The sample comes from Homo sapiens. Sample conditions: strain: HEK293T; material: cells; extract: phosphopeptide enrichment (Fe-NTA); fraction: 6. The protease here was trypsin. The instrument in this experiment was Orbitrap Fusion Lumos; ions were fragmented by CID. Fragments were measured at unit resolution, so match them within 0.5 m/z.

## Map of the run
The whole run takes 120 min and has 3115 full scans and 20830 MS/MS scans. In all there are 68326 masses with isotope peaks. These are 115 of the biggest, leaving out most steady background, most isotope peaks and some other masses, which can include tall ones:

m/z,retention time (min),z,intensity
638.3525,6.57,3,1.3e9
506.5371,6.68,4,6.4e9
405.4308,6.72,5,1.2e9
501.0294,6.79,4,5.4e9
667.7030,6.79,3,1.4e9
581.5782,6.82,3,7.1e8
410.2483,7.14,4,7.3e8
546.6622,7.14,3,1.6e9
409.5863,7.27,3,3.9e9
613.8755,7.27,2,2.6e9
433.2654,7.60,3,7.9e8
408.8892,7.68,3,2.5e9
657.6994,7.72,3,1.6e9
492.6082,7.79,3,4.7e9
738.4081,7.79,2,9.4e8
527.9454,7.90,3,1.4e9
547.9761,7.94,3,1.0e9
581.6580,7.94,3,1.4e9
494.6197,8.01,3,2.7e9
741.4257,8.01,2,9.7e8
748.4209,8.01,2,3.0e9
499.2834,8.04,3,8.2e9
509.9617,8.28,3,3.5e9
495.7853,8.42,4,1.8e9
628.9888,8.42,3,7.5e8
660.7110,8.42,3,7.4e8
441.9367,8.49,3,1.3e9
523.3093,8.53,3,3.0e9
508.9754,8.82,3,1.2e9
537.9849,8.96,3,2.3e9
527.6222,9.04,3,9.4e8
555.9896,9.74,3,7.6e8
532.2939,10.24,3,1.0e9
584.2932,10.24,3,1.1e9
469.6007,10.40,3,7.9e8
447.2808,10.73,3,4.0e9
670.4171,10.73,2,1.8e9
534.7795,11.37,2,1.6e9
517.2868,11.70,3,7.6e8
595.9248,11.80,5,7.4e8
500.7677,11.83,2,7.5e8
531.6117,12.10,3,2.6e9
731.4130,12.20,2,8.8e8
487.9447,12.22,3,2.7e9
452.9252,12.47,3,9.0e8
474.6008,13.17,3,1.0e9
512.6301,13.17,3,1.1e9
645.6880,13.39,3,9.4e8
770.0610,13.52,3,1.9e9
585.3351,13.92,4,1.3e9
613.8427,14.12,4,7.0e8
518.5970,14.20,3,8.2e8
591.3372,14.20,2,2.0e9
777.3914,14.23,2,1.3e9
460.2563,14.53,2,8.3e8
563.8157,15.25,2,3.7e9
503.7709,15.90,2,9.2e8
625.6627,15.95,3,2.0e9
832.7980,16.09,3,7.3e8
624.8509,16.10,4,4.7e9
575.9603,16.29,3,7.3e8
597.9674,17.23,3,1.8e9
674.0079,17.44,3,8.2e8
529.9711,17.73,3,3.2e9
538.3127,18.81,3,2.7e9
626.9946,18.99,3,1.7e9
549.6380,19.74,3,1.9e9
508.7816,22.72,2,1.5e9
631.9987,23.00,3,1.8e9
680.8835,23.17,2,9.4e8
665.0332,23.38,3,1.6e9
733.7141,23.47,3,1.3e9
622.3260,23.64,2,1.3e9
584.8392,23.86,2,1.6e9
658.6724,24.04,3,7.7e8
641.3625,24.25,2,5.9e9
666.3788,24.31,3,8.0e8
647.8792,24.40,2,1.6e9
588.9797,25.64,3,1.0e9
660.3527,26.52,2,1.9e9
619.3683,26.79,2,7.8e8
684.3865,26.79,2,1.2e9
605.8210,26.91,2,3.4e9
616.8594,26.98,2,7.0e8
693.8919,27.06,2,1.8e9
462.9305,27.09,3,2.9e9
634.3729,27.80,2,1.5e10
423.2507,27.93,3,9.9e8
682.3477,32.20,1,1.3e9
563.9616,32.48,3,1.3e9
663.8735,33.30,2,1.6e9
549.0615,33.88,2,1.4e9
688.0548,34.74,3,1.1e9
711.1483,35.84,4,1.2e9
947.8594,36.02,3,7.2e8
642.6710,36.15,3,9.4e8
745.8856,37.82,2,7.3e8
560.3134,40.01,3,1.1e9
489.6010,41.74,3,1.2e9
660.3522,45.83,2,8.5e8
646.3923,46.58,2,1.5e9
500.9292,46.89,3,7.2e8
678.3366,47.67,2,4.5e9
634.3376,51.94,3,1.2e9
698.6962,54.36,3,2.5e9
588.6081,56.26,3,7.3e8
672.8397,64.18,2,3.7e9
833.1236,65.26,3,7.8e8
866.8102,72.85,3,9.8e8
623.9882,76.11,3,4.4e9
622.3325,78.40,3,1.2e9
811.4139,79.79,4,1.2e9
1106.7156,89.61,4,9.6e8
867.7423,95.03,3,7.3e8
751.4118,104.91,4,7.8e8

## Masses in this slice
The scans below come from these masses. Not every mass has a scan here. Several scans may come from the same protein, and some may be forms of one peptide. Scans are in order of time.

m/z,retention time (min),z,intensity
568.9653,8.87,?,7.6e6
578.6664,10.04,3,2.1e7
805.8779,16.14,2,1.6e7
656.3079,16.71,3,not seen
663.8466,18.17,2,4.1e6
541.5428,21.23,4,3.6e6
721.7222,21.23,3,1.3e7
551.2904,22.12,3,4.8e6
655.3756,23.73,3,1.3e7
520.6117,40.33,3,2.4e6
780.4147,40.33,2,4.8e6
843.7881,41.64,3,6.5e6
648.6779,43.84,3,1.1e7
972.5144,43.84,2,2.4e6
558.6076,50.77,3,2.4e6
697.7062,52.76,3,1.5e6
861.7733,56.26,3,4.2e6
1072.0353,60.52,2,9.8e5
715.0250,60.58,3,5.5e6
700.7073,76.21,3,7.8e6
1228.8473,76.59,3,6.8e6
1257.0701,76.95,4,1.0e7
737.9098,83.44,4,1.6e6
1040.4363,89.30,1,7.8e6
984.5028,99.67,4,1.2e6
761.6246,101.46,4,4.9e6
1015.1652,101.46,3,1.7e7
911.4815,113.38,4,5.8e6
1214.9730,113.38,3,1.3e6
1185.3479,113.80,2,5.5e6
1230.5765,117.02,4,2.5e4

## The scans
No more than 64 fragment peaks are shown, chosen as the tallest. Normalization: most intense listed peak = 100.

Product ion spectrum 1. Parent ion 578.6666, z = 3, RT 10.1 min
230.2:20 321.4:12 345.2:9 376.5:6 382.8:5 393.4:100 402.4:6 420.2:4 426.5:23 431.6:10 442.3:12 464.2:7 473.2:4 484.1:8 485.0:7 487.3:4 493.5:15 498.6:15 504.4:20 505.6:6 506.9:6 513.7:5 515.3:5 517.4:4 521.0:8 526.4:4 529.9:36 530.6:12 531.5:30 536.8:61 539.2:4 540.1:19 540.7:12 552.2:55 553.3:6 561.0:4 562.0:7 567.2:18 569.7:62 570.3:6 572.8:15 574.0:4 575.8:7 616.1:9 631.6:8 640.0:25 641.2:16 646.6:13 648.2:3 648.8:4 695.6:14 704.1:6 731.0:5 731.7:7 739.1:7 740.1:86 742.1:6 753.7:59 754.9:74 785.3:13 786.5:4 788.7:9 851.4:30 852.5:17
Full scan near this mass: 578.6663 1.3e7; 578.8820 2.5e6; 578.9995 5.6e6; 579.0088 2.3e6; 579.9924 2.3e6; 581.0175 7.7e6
Proposed peptides:
  [TMT6plex]-DK[TMT6plex]T[Phospho]PLHQK[TMT6plex], confident
Source protein: Myb-related protein B (MYBL2, P10244)
Assignments:
- 393.4: b3-H3PO4++
- 851.4: y5
- 426.5: y5++
- 504.4: y2
- 567.2: b6-H3PO4++
- 852.5: y5 isotope
- 498.6: b5-H3PO4++
- 572.8: prec-H2O+++
- 695.6: y7++
- 646.6: y7-H3PO4++
- 321.4: y3++
- 345.2: b1
- 616.1: b6++
- 376.5: y1
- 487.3: y2-NH3

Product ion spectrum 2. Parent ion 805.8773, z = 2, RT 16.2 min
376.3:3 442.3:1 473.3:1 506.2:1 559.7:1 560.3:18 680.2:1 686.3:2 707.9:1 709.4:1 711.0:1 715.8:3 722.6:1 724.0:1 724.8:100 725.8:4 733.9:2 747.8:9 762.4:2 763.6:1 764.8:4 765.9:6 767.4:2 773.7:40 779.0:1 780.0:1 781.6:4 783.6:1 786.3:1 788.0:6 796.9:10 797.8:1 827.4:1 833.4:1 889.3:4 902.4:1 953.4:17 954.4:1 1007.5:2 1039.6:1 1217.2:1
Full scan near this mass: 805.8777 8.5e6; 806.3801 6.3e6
Proposed peptides:
  [TMT6plex]-M[Oxidation]ESSFGS[Phospho]PSK[TMT6plex], confident
Source protein: Activating transcription factor 7-interacting protein 1 (ATF7IP, Q6VMQ6)
Assignments:
- 560.3: y3
- 953.4: b7-H3PO4
- 796.9: prec-H2O++
- 376.3: y1
- 1007.5: y8-H3PO4
- 954.4: b7-H3PO4 isotope
- 833.4: y6-H3PO4

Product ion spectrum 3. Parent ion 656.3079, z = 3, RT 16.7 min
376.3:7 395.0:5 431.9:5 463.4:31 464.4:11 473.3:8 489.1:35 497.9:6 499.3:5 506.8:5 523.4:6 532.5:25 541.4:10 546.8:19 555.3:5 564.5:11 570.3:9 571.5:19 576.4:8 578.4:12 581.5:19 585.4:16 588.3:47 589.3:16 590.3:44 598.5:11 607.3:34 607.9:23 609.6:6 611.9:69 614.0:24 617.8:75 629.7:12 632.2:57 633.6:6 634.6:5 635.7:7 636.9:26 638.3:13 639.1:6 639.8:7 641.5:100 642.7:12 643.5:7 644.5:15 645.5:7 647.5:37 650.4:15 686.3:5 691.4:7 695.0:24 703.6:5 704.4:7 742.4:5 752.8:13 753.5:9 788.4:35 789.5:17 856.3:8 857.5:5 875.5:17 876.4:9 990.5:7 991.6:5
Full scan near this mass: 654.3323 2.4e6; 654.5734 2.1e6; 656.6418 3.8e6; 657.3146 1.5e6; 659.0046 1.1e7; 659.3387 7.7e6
Proposed peptides:
  [TMT6plex]-DSSS[Phospho]PGHDSPLDSK[TMT6plex], tentative
  [TMT6plex]-DSS[Phospho]SPGHDSPLDSK[TMT6plex], doubtful
  [TMT6plex]-DS[Phospho]SSPGHDSPLDSK[TMT6plex], doubtful
The doubt is over which residue is modified.
Source protein: Treslin (TICRR, Q7Z2Z1)
Assignments (first sequence):
- 641.5: y10++
- 588.3: b4-H3PO4
- 590.3: b9++
- 788.4: y5
- 489.1: b7++
- 463.4: y2
- 546.8: b8++
- 581.5: b9-H2O++
- 789.5: y5 isotope
- 875.5: y6
- 589.3: b4-H3PO4 isotope
- 650.4: prec-H2O+++
- 752.8: b12++
- 629.7: b10-H2O++
- 578.4: y3
- 564.5: y8++
- 464.4: y2 isotope
- 541.4: b9-H3PO4++
- 876.4: y6 isotope
- 990.5: y7
- 376.3: y1
- 691.4: y4
- 497.9: b8-H3PO4++
- 742.4: b6-H3PO4
- 991.6: y7 isotope
- 686.3: b4

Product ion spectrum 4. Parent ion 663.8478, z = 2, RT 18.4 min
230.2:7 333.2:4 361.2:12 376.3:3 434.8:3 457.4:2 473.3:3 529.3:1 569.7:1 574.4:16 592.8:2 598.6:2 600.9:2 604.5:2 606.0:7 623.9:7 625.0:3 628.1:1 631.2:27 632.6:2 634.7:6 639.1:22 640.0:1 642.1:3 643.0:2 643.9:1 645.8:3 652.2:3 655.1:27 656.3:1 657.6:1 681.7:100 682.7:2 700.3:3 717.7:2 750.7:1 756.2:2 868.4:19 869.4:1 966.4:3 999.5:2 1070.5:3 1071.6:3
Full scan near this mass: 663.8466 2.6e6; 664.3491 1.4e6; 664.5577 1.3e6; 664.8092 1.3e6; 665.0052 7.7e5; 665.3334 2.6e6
Proposed peptides:
  [TMT6plex]-MPAGS[Phospho]PTK[TMT6plex], confident
Source protein: Palmitoyltransferase ZDHHC23 (ZDHHC23, Q8IYP9)
Assignments:
- 655.1: prec-H2O++
- 868.4: y7-H3PO4
- 574.4: y3
- 361.2: b1
- 333.2: a1
- 966.4: y7
- 700.3: y5-H3PO4
- 434.8: y7-H3PO4++
- 376.3: y1

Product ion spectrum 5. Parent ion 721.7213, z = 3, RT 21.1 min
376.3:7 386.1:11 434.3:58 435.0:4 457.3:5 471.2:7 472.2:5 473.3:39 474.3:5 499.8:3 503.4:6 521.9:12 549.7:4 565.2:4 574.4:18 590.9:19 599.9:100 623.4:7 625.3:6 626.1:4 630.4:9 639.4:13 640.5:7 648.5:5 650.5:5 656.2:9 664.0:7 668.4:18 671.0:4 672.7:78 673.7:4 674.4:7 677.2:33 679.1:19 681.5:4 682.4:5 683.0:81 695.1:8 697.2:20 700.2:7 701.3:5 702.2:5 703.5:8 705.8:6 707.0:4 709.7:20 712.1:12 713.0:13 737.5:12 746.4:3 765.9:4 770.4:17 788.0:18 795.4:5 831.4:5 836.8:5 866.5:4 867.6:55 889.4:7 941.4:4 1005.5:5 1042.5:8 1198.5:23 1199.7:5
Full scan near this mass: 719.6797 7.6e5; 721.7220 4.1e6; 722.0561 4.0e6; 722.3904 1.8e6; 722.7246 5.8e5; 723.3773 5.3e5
Proposed peptides:
  [TMT6plex]-RPGNSTVTSS[Phospho]PPVTPK[TMT6plex], fairly confident
Source protein: Treslin (TICRR, Q7Z2Z1)
Assignments:
- 599.9: b10-H3PO4++
- 434.3: y6++
- 867.6: y6
- 473.3: y2
- 1198.5: b10-H3PO4
- 697.2: b11++ or b12-H3PO4++
- 574.4: y3
- 770.4: y5
- 712.1: y11++
- 521.9: b8++
- 1042.5: b8
- 376.3: y1
- 889.4: y15++
- 648.5: b11-H3PO4++
- 474.3: y2 isotope
- 795.4: b13++

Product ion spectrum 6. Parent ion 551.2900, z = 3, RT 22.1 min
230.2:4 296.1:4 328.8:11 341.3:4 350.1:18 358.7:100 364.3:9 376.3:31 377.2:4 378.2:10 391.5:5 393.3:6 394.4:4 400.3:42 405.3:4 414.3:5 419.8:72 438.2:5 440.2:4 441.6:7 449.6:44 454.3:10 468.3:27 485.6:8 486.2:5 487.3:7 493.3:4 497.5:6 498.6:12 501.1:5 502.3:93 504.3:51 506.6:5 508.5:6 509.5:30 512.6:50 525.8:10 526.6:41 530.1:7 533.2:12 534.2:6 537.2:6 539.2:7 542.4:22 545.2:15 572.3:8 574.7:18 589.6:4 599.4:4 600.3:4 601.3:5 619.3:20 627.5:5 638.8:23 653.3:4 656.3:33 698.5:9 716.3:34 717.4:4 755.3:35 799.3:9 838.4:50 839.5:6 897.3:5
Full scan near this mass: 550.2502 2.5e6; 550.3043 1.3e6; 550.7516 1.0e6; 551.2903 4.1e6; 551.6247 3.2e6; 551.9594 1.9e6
Proposed peptides:
  [TMT6plex]-HAAFVT[Phospho]PDQK[TMT6plex], confident
Source protein: Myb-related protein B (MYBL2, P10244)
Assignments:
- 358.7: y4++
- 419.8: b6-H3PO4++
- 504.3: y2
- 838.4: b6-H3PO4
- 449.6: y5++ or y6-H3PO4++
- 400.3: y5-H3PO4++
- 755.3: b5
- 716.3: y4
- 656.3: b4
- 376.3: y1
- 509.5: b3
- 468.3: b7-H3PO4++
- 638.8: b9++
- 619.3: y3
- 574.7: b8++
- 498.6: y6++
- 328.8: b4++
- 378.2: b5++
- 525.8: b8-H3PO4++
- 698.5: y4-H2O
- 799.3: y5-H3PO4
- 572.3: y7++
- 839.5: b6-H3PO4 isotope
- 601.3: y3-H2O
- 486.2: y2-H2O
- 897.3: y5
- 438.2: b2
- 717.4: y4 isotope
- 377.2: y1 isotope

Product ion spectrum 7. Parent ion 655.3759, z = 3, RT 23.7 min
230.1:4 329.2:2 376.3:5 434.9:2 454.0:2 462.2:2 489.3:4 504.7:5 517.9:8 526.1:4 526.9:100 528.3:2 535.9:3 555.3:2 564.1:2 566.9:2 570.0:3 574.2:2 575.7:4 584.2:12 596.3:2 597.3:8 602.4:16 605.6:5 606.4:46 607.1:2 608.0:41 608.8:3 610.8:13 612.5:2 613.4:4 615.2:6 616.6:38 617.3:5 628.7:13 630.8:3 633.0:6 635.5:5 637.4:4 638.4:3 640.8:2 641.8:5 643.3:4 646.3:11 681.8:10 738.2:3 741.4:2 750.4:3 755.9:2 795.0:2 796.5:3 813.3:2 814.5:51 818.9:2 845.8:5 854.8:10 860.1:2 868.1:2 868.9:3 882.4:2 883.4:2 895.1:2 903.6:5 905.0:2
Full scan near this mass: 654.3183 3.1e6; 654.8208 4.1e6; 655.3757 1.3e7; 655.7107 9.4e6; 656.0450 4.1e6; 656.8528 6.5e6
Proposed peptides:
  [TMT6plex]-HSGK[TMT6plex]TT[Phospho]PDIIK[TMT6plex], fairly confident
Source protein: Treslin (TICRR, Q7Z2Z1)
Assignments:
- 526.9: b6-H3PO4++
- 814.5: y5
- 602.4: y3
- 681.8: b8++
- 633.0: b8-H3PO4++
- 376.3: y1
- 795.0: b10++

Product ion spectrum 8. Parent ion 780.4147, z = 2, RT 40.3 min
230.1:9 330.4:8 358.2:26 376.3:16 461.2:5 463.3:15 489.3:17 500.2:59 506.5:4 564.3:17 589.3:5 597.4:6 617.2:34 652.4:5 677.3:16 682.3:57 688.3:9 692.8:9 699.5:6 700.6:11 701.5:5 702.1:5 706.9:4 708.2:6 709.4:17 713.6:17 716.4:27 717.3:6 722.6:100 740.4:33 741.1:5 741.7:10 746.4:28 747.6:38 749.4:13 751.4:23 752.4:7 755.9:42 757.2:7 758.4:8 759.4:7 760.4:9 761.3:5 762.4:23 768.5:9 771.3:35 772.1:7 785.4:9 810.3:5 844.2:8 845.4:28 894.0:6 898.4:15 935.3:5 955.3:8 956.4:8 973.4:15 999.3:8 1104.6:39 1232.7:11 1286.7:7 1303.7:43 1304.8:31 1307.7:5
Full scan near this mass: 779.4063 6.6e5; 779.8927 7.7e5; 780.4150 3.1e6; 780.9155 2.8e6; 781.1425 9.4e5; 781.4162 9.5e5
Proposed peptides:
  [TMT6plex]-QMQVS[Phospho]LTSK[TMT6plex], confident
Source protein: Proteinase-activated receptor 2 (F2RL1, P55085)
Assignments:
- 1104.6: y8-H3PO4
- 771.3: prec-H2O++
- 617.2: b3
- 746.4: y5-H3PO4
- 845.4: y6-H3PO4
- 716.4: b4
- 358.2: b1
- 564.3: y3
- 489.3: b2
- 677.3: y4
- 376.3: y1
- 898.4: b6-H3PO4
- 973.4: y7-H3PO4
- 463.3: y2
- 688.3: a4
- 785.4: b5-H3PO4
- 717.3: b4 isotope
- 699.5: b4-NH3
- 589.3: a3
- 461.2: a2

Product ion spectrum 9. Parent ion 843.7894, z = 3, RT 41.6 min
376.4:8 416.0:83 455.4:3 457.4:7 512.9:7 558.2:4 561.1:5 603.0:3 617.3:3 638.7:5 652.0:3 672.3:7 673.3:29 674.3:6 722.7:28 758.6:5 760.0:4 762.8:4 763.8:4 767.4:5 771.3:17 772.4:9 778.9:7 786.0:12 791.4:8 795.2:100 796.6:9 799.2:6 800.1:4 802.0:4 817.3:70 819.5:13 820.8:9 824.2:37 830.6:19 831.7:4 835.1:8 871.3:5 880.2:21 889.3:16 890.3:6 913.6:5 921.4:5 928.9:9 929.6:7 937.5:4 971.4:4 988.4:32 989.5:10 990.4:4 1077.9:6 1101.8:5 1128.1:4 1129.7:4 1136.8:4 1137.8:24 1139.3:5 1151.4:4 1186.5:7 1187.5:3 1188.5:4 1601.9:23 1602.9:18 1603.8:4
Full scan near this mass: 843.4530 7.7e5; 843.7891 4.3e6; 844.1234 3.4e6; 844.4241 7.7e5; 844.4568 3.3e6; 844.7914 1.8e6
Proposed peptides:
  [TMT6plex]-NTLDSEVPAAYQT[Phospho]PK[TMT6plex]K[TMT6plex], confident
Source protein: Treslin (TICRR, Q7Z2Z1)
Assignments:
- 416.0: y3++
- 988.4: b7
- 673.3: b4
- 722.7: y9-H3PO4++ or y8++
- 1601.9: b13-H3PO4
- 880.2: y12-H3PO4++
- 830.6: y3
- 1602.9: b13-H3PO4 isotope
- 771.3: y9++
- 889.3: b6
- 989.5: b7 isotope
- 820.8: y10++
- 928.9: y12++
- 376.4: y1
- 457.4: y4-H3PO4++
- 674.3: b4 isotope
- 890.3: b6 isotope
- 913.6: y4-H3PO4
- 831.7: y3 isotope
- 937.5: y13-H3PO4++
- 558.2: b3
- 760.0: b12++
- 971.4: b7-NH3
- 603.0: y6-H3PO4++

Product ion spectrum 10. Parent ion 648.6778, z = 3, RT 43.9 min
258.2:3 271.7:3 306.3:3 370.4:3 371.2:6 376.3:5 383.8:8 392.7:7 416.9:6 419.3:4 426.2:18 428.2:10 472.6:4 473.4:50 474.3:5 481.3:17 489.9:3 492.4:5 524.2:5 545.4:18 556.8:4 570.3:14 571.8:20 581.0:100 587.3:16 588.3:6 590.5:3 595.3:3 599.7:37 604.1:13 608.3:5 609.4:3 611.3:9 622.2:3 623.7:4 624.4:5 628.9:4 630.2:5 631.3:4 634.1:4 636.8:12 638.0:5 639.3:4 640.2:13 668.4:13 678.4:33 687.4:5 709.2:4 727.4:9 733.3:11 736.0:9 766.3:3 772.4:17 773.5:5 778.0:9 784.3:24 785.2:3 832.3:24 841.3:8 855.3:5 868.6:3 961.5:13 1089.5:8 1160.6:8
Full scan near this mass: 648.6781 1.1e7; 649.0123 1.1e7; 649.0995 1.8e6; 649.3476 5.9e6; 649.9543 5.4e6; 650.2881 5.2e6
Proposed peptides:
  [TMT6plex]-QLVYVEQAGSS[Phospho]PK[TMT6plex], confident
Source protein: Rho GTPase-activating protein 39 (ARHGAP39, Q9C0H5)
Assignments:
- 581.0: b8++
- 473.4: y2
- 784.3: y5
- 832.3: b5
- 571.8: b8-H2O++
- 545.4: b7++
- 481.3: b6++
- 570.3: b3
- 640.2: y3
- 961.5: b6
- 733.3: b4
- 428.2: y6++
- 727.4: y4
- 736.0: b12-H3PO4++
- 1089.5: b7
- 1160.6: b8
- 392.7: y5++
- 474.3: y2 isotope
- 855.3: y6
- 492.4: y7++
- 376.3: y1
- 687.4: b11-H3PO4++
- 556.8: y8++
- 709.2: y4-H2O
- 785.2: y5 isotope
- 622.2: y3-H2O
- 766.3: y5-H2O
- 271.7: y3-H3PO4++

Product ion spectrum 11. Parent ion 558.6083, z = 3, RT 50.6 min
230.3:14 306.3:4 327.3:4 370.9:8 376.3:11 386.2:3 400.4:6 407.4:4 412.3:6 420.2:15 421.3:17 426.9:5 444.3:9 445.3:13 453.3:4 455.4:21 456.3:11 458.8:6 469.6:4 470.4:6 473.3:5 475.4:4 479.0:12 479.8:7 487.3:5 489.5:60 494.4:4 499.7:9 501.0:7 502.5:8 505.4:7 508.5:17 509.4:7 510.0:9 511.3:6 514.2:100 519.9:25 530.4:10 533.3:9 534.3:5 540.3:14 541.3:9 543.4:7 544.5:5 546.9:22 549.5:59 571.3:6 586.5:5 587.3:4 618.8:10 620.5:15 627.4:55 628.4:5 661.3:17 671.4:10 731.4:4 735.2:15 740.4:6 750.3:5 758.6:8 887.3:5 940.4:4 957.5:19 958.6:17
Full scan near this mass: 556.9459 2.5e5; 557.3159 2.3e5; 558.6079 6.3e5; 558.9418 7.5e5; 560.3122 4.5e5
Proposed peptides:
  [TMT6plex]-ILSQST[Phospho]DSLNMR, tentative
  [TMT6plex]-ILSQS[Phospho]TDSLNMR, doubtful
The doubt is over which residue is modified.
Source protein: Rho guanine nucleotide exchange factor 2 (ARHGEF2, Q92974)
Assignments (first sequence):
- 421.3: b6-H3PO4++
- 420.2: y3
- 735.2: y6
- 620.5: y5
- 479.0: b7-H3PO4++
- 618.8: b9-H2O++
- 671.4: b4
- 533.3: y4
- 543.4: b3
- 470.4: b6++
- 458.8: y7++
- 571.3: b8++
- 740.4: b5-H2O
- 750.3: b11++
- 306.3: y2
- 453.3: y8-H3PO4++

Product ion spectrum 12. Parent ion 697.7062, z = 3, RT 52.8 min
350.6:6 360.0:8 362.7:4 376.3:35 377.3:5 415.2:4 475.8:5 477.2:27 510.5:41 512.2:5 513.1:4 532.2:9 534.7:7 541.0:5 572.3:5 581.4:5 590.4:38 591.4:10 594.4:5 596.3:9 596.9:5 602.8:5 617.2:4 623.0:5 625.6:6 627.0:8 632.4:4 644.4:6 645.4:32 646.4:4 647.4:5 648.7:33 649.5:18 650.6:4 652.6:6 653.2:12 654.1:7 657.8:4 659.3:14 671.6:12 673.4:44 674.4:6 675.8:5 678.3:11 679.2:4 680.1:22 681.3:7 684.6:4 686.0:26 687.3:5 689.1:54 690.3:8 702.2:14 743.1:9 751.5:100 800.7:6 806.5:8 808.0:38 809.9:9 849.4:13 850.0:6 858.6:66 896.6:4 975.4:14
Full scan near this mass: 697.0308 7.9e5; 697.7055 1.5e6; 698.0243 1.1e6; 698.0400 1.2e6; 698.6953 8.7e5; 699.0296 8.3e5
Proposed peptides:
  [TMT6plex]-QGPPS[Phospho]PC[Carbamidomethyl]QQLVLTK[TMT6plex], confident
Source protein: Rho GTPase-activating protein 39 (ARHGAP39, Q9C0H5)
Assignments:
- 751.5: b11++
- 858.6: b13++
- 808.0: b12++
- 590.4: y3
- 376.3: y1
- 645.4: b9++
- 477.2: y2
- 649.5: y9-H2O++
- 702.2: b10++ or b11-H3PO4++
- 849.4: b13-H2O++
- 653.2: b10-H3PO4++
- 671.6: y4-H2O
- 678.3: b5-H3PO4
- 591.4: y3 isotope
- 809.9: b13-H3PO4++
- 596.3: b9-H3PO4++
- 532.2: b8-H3PO4++
- 377.3: y1 isotope
- 512.2: b3
- 415.2: b2
- 679.2: b5-H3PO4 isotope

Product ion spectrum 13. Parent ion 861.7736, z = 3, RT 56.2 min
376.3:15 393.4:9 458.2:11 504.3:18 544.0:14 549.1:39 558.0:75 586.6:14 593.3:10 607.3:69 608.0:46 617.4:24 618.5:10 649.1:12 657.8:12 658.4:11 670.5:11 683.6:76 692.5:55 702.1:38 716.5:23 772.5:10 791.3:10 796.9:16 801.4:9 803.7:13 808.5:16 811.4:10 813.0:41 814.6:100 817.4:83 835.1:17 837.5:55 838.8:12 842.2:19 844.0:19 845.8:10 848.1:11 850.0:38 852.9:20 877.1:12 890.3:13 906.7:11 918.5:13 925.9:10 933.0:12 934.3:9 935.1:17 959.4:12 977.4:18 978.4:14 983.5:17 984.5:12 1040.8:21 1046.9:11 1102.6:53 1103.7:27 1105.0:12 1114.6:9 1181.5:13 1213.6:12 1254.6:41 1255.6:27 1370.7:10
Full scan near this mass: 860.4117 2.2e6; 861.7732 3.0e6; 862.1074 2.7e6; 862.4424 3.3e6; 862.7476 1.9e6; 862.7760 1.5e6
Proposed peptides:
  [TMT6plex]-YPTEGISHVTS[Phospho]PSSDVIQK[TMT6plex], fairly confident
Source protein: Centrosomal protein of 85 kDa (CEP85, Q6P2H3)
Assignments:
- 558.0: b8++
- 607.3: b9++
- 692.5: b11-H3PO4++
- 1102.6: y8
- 1103.7: y8 isotope
- 617.4: y3
- 716.5: y4
- 1040.8: b17++
- 977.4: b7
- 504.3: y2
- 935.1: b16-H3PO4++
- 376.3: y1
- 978.4: b7 isotope
- 918.5: y6
- 890.3: b6
- 959.4: b7-H2O
- 657.8: b10++
- 1105.0: b18++
- 877.1: b14++
- 1213.6: b9
- 1370.7: y10
- 618.5: y3 isotope
- 1114.6: b8

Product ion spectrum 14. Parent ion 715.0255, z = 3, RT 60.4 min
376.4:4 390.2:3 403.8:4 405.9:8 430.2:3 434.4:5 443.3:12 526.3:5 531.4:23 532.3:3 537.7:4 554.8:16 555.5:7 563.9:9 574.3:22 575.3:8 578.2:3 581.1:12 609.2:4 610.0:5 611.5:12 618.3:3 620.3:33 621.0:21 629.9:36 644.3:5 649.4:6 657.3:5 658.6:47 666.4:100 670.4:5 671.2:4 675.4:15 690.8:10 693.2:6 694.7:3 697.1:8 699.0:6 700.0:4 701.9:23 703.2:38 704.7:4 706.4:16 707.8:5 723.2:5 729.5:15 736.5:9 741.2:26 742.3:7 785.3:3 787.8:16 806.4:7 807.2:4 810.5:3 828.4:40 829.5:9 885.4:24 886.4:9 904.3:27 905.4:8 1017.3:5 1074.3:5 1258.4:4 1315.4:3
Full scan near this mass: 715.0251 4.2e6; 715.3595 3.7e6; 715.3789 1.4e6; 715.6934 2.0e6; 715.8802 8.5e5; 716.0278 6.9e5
Proposed peptides:
  [TMT6plex]-TSLPTVGPSGLYS[Phospho]PSTNR, confident
Source protein: Activating transcription factor 7-interacting protein 1 (ATF7IP, Q6VMQ6)
Assignments:
- 658.6: y12++
- 828.4: b6 or b15-H3PO4++
- 629.9: y11++
- 620.3: b11++
- 904.3: y7
- 741.2: y6
- 885.4: b7
- 531.4: b3
- 701.9: b12++
- 574.3: y5
- 554.8: b10-H2O++
- 729.5: b5
- 581.1: y10++ or y11-H3PO4++
- 443.3: b7++
- 611.5: b11-H2O++
- 886.4: b7 isotope
- 563.9: b10++
- 736.5: b13-H3PO4++
- 905.4: y7 isotope
- 575.3: y5 isotope
- 806.4: y7-H3PO4
- 742.3: y6 isotope
- 1074.3: y9
- 1017.3: y8
- 707.8: y13++
- 537.7: y9++
- 609.2: y12-H3PO4++
- 1258.4: y11
- 403.8: y7-H3PO4++
- 810.5: b6-H2O
- 1315.4: y12

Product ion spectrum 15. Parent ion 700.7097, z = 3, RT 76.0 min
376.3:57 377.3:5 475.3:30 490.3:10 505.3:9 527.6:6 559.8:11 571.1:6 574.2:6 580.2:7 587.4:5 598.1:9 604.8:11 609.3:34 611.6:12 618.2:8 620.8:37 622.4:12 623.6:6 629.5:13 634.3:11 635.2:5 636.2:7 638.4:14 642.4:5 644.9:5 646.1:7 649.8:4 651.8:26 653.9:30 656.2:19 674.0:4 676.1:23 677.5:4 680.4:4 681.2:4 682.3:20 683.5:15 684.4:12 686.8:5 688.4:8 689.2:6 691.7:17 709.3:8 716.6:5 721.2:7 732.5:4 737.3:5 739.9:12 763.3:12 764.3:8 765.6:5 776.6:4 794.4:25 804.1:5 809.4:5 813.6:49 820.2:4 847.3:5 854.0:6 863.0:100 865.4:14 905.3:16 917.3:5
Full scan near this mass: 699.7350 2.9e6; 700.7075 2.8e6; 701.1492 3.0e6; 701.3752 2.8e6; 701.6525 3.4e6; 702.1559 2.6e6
Proposed peptides:
  [TMT6plex]-QASLPVSGS[Phospho]VAGDFVK[TMT6plex], doubtful
  [TMT6plex]-QASLPVS[Phospho]GSVAGDFVK[TMT6plex], doubtful
  [TMT6plex]-QAS[Phospho]LPVSGSVAGDFVK[TMT6plex], doubtful
The doubt is over which residue is modified.
Source protein: Serine/threonine-protein kinase WNK2 (WNK2, Q9Y3S1)
Assignments (first sequence):
- 863.0: b15++
- 376.3: y1
- 813.6: b14++
- 609.3: b10-H2O++
- 653.9: b11++
- 475.3: y2
- 794.4: y5
- 682.3: b12++
- 865.4: y6
- 638.4: y10++
- 622.4: y3
- 739.9: b13++
- 604.8: b11-H3PO4++
- 559.8: b9-H2O++
- 618.2: b10++
- 623.6: y3 isotope
- 377.3: y1 isotope

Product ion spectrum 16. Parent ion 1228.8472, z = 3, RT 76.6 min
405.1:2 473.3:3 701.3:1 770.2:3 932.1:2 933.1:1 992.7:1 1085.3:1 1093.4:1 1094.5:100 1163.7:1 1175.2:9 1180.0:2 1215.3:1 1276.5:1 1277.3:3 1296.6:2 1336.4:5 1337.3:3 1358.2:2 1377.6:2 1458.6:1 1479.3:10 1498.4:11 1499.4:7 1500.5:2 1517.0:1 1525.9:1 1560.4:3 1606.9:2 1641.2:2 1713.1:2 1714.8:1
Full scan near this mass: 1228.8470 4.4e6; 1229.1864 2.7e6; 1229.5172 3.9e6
Proposed peptides: unidentified

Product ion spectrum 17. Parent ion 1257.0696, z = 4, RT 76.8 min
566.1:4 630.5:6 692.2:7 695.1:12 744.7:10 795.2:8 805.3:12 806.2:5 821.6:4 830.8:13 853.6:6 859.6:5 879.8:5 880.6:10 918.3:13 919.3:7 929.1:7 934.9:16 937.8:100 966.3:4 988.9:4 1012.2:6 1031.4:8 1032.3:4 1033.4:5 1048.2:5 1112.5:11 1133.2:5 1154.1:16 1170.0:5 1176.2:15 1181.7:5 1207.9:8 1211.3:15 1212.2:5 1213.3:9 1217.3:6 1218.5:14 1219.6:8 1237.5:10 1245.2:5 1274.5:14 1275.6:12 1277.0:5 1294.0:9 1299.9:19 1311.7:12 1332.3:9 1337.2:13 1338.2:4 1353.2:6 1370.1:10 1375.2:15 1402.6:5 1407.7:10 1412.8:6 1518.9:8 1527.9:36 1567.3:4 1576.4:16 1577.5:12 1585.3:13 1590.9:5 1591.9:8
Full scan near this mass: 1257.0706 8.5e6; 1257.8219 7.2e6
Proposed peptides: unassigned

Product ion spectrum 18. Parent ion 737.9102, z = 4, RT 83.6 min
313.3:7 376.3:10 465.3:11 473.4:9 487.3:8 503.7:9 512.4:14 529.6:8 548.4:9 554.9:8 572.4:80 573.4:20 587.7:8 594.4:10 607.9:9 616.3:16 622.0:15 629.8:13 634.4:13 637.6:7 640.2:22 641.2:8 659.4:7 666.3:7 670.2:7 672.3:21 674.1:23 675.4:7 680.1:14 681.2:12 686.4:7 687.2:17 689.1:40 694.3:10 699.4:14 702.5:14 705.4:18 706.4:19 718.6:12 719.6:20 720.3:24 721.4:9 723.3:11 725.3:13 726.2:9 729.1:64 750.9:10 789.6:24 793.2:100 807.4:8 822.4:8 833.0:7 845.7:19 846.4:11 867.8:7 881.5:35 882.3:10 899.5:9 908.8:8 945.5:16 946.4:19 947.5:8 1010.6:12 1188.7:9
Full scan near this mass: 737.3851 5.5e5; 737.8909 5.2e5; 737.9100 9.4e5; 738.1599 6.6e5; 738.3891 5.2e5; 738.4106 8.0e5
Proposed peptides:
  [TMT6plex]-T[Phospho]LPQQESLEIELAEEK[TMT6plex]PVK[TMT6plex], tentative
  [TMT6plex]-TLPQQES[Phospho]LEIELAEEK[TMT6plex]PVK[TMT6plex], doubtful
The doubt is over which residue is modified.
Source protein: F-actin-uncapping protein LRRC16A (CARMIL1, Q5VZK9)
Assignments (first sequence):
- 572.4: y3
- 881.5: b13++
- 789.6: b11++
- 573.4: y3 isotope
- 946.4: b14++
- 725.3: b10++
- 1010.6: b15++
- 465.3: y4++
- 376.3: y1
- 750.9: y9++
- 594.4: y6++
- 807.4: y10++
- 659.4: b9-H2O++
- 686.4: y8++

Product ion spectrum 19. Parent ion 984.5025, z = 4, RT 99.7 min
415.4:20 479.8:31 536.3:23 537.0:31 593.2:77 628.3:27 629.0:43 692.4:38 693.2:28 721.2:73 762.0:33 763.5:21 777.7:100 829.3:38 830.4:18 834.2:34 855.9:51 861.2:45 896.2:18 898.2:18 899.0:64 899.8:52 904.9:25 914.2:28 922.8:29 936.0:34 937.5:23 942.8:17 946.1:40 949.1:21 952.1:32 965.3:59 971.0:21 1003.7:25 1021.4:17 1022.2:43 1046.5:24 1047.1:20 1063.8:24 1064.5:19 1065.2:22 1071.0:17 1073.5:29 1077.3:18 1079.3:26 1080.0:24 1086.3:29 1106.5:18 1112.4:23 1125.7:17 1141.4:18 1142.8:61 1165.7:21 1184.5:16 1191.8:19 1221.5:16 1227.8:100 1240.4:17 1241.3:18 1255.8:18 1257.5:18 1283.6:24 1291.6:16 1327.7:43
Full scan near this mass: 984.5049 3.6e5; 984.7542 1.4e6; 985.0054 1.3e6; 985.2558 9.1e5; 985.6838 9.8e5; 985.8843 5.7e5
Proposed peptides:
  [TMT6plex]-IK[TMT6plex]EELIAQGLLESEDRPAEDS[Phospho]EDEVLAELR, confident
Source protein: Transcriptional adapter 3 (TADA3, O75528)
Assignments:
- 777.7: b10++ or y14-H3PO4++
- 721.2: b9++
- 965.3: b22-H3PO4+++
- 855.9: y15-H3PO4++
- 692.4: b8++
- 829.3: y7
- 834.2: b11++
- 479.8: b4++
- 1073.5: y9
- 628.3: b7++
- 1079.3: y28+++ or b24+++
- 904.9: y15++
- 536.3: b5++
- 1112.4: b25+++
- 415.4: b3++ or y7++
- 1064.5: b15++
- 1191.8: y20++
- 1255.8: b7
- 1257.5: y11-H3PO4
- 830.4: y7 isotope
- 1240.4: y10
- 1021.4: y18-H3PO4++
- 1184.5: b6
- 1291.6: y23-H3PO4++

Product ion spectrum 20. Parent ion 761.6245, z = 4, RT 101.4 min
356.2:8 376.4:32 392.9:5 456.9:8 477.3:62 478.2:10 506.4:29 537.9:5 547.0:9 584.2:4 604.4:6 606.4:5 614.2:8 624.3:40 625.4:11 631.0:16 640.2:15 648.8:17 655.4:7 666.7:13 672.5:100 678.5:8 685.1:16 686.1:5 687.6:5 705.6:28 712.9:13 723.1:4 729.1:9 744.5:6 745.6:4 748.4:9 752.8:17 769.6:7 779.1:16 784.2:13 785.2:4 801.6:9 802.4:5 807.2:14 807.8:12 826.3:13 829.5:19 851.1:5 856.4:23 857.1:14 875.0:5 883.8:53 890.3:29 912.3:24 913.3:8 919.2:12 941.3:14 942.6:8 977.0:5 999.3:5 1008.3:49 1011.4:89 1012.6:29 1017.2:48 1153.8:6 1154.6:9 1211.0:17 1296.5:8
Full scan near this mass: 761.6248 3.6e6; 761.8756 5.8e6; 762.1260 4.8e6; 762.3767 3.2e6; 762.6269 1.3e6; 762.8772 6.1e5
Proposed peptides:
  [Acetyl]-AHS[Phospho]PVAVQVPGMQNNIADPEELFTK[TMT6plex], confident
Source protein: Serine/threonine-protein kinase 26 (STK26, Q9P289)
Assignments:
- 1011.4: b9
- 477.3: y2
- 883.8: b16++
- 1017.2: y16++
- 624.3: y3
- 376.4: y1
- 506.4: b9++
- 912.3: b8
- 648.8: b12++
- 1211.0: b22++
- 685.1: b6
- 784.2: b7
- 712.9: b13++
- 919.2: b17++
- 625.4: y3 isotope
- 478.2: y2 isotope
- 547.0: y7++
- 913.3: b8 isotope
- 614.2: b5
- 1296.5: b12
- 604.4: y8++
- 686.1: b6 isotope
- 785.2: b7 isotope

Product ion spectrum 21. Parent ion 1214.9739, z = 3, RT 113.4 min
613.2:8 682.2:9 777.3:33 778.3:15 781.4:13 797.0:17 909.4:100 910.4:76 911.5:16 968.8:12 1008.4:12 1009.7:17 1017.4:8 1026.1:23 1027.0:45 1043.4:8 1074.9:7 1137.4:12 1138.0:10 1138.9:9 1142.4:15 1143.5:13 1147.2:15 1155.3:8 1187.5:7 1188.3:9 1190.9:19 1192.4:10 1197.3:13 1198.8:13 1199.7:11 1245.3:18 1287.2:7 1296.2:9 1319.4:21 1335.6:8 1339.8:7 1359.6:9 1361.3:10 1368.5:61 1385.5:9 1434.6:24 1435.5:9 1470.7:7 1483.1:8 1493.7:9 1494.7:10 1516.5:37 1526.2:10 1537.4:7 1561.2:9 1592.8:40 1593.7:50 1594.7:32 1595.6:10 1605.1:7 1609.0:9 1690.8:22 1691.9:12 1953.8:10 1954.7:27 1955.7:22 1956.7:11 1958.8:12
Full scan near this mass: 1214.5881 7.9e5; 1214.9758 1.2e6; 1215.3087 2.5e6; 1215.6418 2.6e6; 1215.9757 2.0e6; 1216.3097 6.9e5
Proposed peptides:
  [TMT6plex]-GPS[Phospho]PEPPPSPLQVPTYPQLTLEVPQAPEVLR, leaning
  [TMT6plex]-GPSPEPPPS[Phospho]PLQVPTYPQLTLEVPQAPEVLR, doubtful
The doubt is over which residue is modified.
Source protein: Nck-associated protein 5-like (NCKAP5L, Q9HCH0)
Assignments (first sequence):
- 909.4: y8
- 1592.8: y14 or b13
- 777.3: b5
- 1026.1: y18++ or b17++
- 797.0: y14++ or b13++
- 778.3: b5 isotope
- 1197.3: b20++
- 1008.4: y9
- 1494.7: b13-H3PO4
- 1953.8: b16 or y17
- 1385.5: y25++
- 1493.7: b12
- 613.2: y5
- 1155.3: b9

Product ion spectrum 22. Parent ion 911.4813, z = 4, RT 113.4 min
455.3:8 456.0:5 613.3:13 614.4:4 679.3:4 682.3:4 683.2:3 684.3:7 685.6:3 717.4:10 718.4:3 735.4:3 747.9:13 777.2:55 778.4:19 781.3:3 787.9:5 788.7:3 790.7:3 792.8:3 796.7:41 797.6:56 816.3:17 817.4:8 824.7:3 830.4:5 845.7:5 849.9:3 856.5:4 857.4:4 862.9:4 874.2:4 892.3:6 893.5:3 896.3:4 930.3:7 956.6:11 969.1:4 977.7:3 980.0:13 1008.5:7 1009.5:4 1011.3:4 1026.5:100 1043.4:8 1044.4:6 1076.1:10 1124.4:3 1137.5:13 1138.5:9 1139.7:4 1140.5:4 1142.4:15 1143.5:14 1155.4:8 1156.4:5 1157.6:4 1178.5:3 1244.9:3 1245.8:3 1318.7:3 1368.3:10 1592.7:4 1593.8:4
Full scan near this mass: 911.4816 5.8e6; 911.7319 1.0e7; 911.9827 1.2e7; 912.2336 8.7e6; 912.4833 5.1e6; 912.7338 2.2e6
Proposed peptides:
  [TMT6plex]-GPS[Phospho]PEPPPSPLQVPTYPQLTLEVPQAPEVLR, fairly confident
Source protein: Nck-associated protein 5-like (NCKAP5L, Q9HCH0)
Assignments:
- 1026.5: y18++ or b17++
- 777.2: b5
- 796.7: y14++ or b13++
- 778.4: b5 isotope
- 1137.5: y10
- 613.3: y5
- 1138.5: y10 isotope
- 1155.4: b9
- 1008.5: y9
- 684.3: y6
- 1156.4: b9 isotope
- 874.2: b6
- 1009.5: y9 isotope
- 679.3: b5-H3PO4
- 614.4: y5 isotope

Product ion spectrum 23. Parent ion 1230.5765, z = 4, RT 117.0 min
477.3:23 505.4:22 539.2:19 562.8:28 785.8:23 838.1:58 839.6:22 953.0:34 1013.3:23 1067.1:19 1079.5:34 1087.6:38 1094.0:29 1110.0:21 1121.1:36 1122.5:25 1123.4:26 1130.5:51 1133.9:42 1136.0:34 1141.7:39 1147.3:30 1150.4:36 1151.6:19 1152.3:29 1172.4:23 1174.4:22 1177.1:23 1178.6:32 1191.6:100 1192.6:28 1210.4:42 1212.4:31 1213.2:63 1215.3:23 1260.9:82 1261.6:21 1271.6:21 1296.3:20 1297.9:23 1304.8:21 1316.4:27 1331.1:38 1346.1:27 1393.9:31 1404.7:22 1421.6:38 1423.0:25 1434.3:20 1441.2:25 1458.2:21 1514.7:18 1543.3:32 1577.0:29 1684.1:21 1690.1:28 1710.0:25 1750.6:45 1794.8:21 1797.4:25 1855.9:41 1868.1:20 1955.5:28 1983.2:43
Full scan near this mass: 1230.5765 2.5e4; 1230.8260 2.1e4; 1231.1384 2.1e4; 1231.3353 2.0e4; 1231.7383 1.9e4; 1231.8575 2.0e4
Proposed peptides:
  [TMT6plex]-C[Carbamidomethyl]NSRYVYDNLITPAM[Oxidation]IC[Carbamidomethyl]AGFLQGNVDSC[Carbamidomethyl]QGDSGGPLVTS[Phospho]K[TMT6plex], doubtful
  [TMT6plex]-C[Carbamidomethyl]NSRYVYDNLITPAM[Oxidation]IC[Carbamidomethyl]AGFLQGNVDSC[Carbamidomethyl]QGDSGGPLVT[Phospho]SK[TMT6plex], doubtful
The doubt is over which residue is modified.
Source protein: Transmembrane protease serine 2 (TMPRSS2, O15393), if the peptide is right
Assignments (first sequence):
- 1079.5: b16++
- 1543.3: b25-H2O++
- 1955.5: b33++
- 1797.4: b29++
- 477.3: y6++
- 1172.4: b7
- 839.6: y5-NH3
- 505.4: b6++
- 1514.7: b10

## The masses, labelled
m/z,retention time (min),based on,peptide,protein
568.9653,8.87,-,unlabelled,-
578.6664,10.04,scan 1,[TMT6plex]-DK[TMT6plex]T[Phospho]PLHQK[TMT6plex],MYBL2
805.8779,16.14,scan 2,[TMT6plex]-M[Oxidation]ESSFGS[Phospho]PSK[TMT6plex],ATF7IP
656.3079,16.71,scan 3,[TMT6plex]-DSSS[Phospho]PGHDSPLDSK[TMT6plex] (site uncertain),TICRR
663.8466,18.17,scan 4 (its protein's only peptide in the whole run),[TMT6plex]-MPAGS[Phospho]PTK[TMT6plex],ZDHHC23 (rests on one peptide)
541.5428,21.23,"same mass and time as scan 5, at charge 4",[TMT6plex]-RPGNSTVTSS[Phospho]PPVTPK[TMT6plex],TICRR
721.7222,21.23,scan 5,[TMT6plex]-RPGNSTVTSS[Phospho]PPVTPK[TMT6plex],TICRR
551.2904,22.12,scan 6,[TMT6plex]-HAAFVT[Phospho]PDQK[TMT6plex],MYBL2
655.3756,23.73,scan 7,[TMT6plex]-HSGK[TMT6plex]TT[Phospho]PDIIK[TMT6plex],TICRR
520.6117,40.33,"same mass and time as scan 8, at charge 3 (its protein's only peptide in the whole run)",[TMT6plex]-QMQVS[Phospho]LTSK[TMT6plex],F2RL1 (rests on one peptide)
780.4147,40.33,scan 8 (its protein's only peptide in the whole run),[TMT6plex]-QMQVS[Phospho]LTSK[TMT6plex],F2RL1 (rests on one peptide)
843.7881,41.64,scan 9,[TMT6plex]-NTLDSEVPAAYQT[Phospho]PK[TMT6plex]K[TMT6plex],TICRR
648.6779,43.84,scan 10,[TMT6plex]-QLVYVEQAGSS[Phospho]PK[TMT6plex],ARHGAP39
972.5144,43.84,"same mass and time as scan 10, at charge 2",[TMT6plex]-QLVYVEQAGSS[Phospho]PK[TMT6plex],ARHGAP39
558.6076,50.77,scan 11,[TMT6plex]-ILSQST[Phospho]DSLNMR (site uncertain),ARHGEF2
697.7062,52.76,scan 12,[TMT6plex]-QGPPS[Phospho]PC[Carbamidomethyl]QQLVLTK[TMT6plex],ARHGAP39
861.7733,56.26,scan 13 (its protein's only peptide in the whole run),[TMT6plex]-YPTEGISHVTS[Phospho]PSSDVIQK[TMT6plex],CEP85 (rests on one peptide)
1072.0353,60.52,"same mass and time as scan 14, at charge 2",[TMT6plex]-TSLPTVGPSGLYS[Phospho]PSTNR,ATF7IP
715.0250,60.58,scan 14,[TMT6plex]-TSLPTVGPSGLYS[Phospho]PSTNR,ATF7IP
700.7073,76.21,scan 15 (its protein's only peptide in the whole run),[TMT6plex]-QASLPVSGS[Phospho]VAGDFVK[TMT6plex] (site uncertain),WNK2 (rests on one peptide)
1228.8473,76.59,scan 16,unlabelled,-
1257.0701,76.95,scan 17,unlabelled,-
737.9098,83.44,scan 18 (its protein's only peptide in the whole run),[TMT6plex]-T[Phospho]LPQQESLEIELAEEK[TMT6plex]PVK[TMT6plex] (site uncertain),CARMIL1 (rests on one peptide)
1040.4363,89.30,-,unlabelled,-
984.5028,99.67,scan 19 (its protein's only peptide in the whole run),[TMT6plex]-IK[TMT6plex]EELIAQGLLESEDRPAEDS[Phospho]EDEVLAELR,TADA3 (rests on one peptide)
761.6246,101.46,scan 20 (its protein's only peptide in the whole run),[Acetyl]-AHS[Phospho]PVAVQVPGMQNNIADPEELFTK[TMT6plex],STK26 (rests on one peptide)
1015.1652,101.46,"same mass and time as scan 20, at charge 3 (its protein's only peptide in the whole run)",[Acetyl]-AHS[Phospho]PVAVQVPGMQNNIADPEELFTK[TMT6plex],STK26 (rests on one peptide)
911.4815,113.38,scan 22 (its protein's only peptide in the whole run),[TMT6plex]-GPS[Phospho]PEPPPSPLQVPTYPQLTLEVPQAPEVLR,NCKAP5L (rests on one peptide)
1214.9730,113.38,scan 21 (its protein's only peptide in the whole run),[TMT6plex]-GPS[Phospho]PEPPPSPLQVPTYPQLTLEVPQAPEVLR (site uncertain),NCKAP5L (rests on one peptide)
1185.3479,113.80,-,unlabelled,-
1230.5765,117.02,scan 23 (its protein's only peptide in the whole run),[TMT6plex]-C[Carbamidomethyl]NSRYVYDNLITPAM[Oxidation]IC[Carbamidomethyl]AGFLQGNVDSC[Carbamidomethyl]QGDSGGPLVTS[Phospho]K[TMT6plex] (only a guess),"TMPRSS2, if the peptide is right (rests on one peptide)"

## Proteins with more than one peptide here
- Scans 1 and 6: 2 peptides of Myb-related protein B (MYBL2, P10244). These scans cover residues 492-509 of its 700 residues.
- Scans 2 and 14: 2 peptides of Activating transcription factor 7-interacting protein 1 (ATF7IP, Q6VMQ6). These scans cover residues 471-480 and 887-904 of its 1270 residues.
- Scans 3, 5, 7 and 9: 4 peptides of Treslin (TICRR, Q7Z2Z1). These scans cover residues 1093-1108, 1159-1172, 1294-1309 and 1673-1683 of its 1910 residues.
- Scans 10 and 12: 2 peptides of Rho GTPase-activating protein 39 (ARHGAP39, Q9C0H5). These scans cover residues 362-375 and 397-409 of its 1083 residues.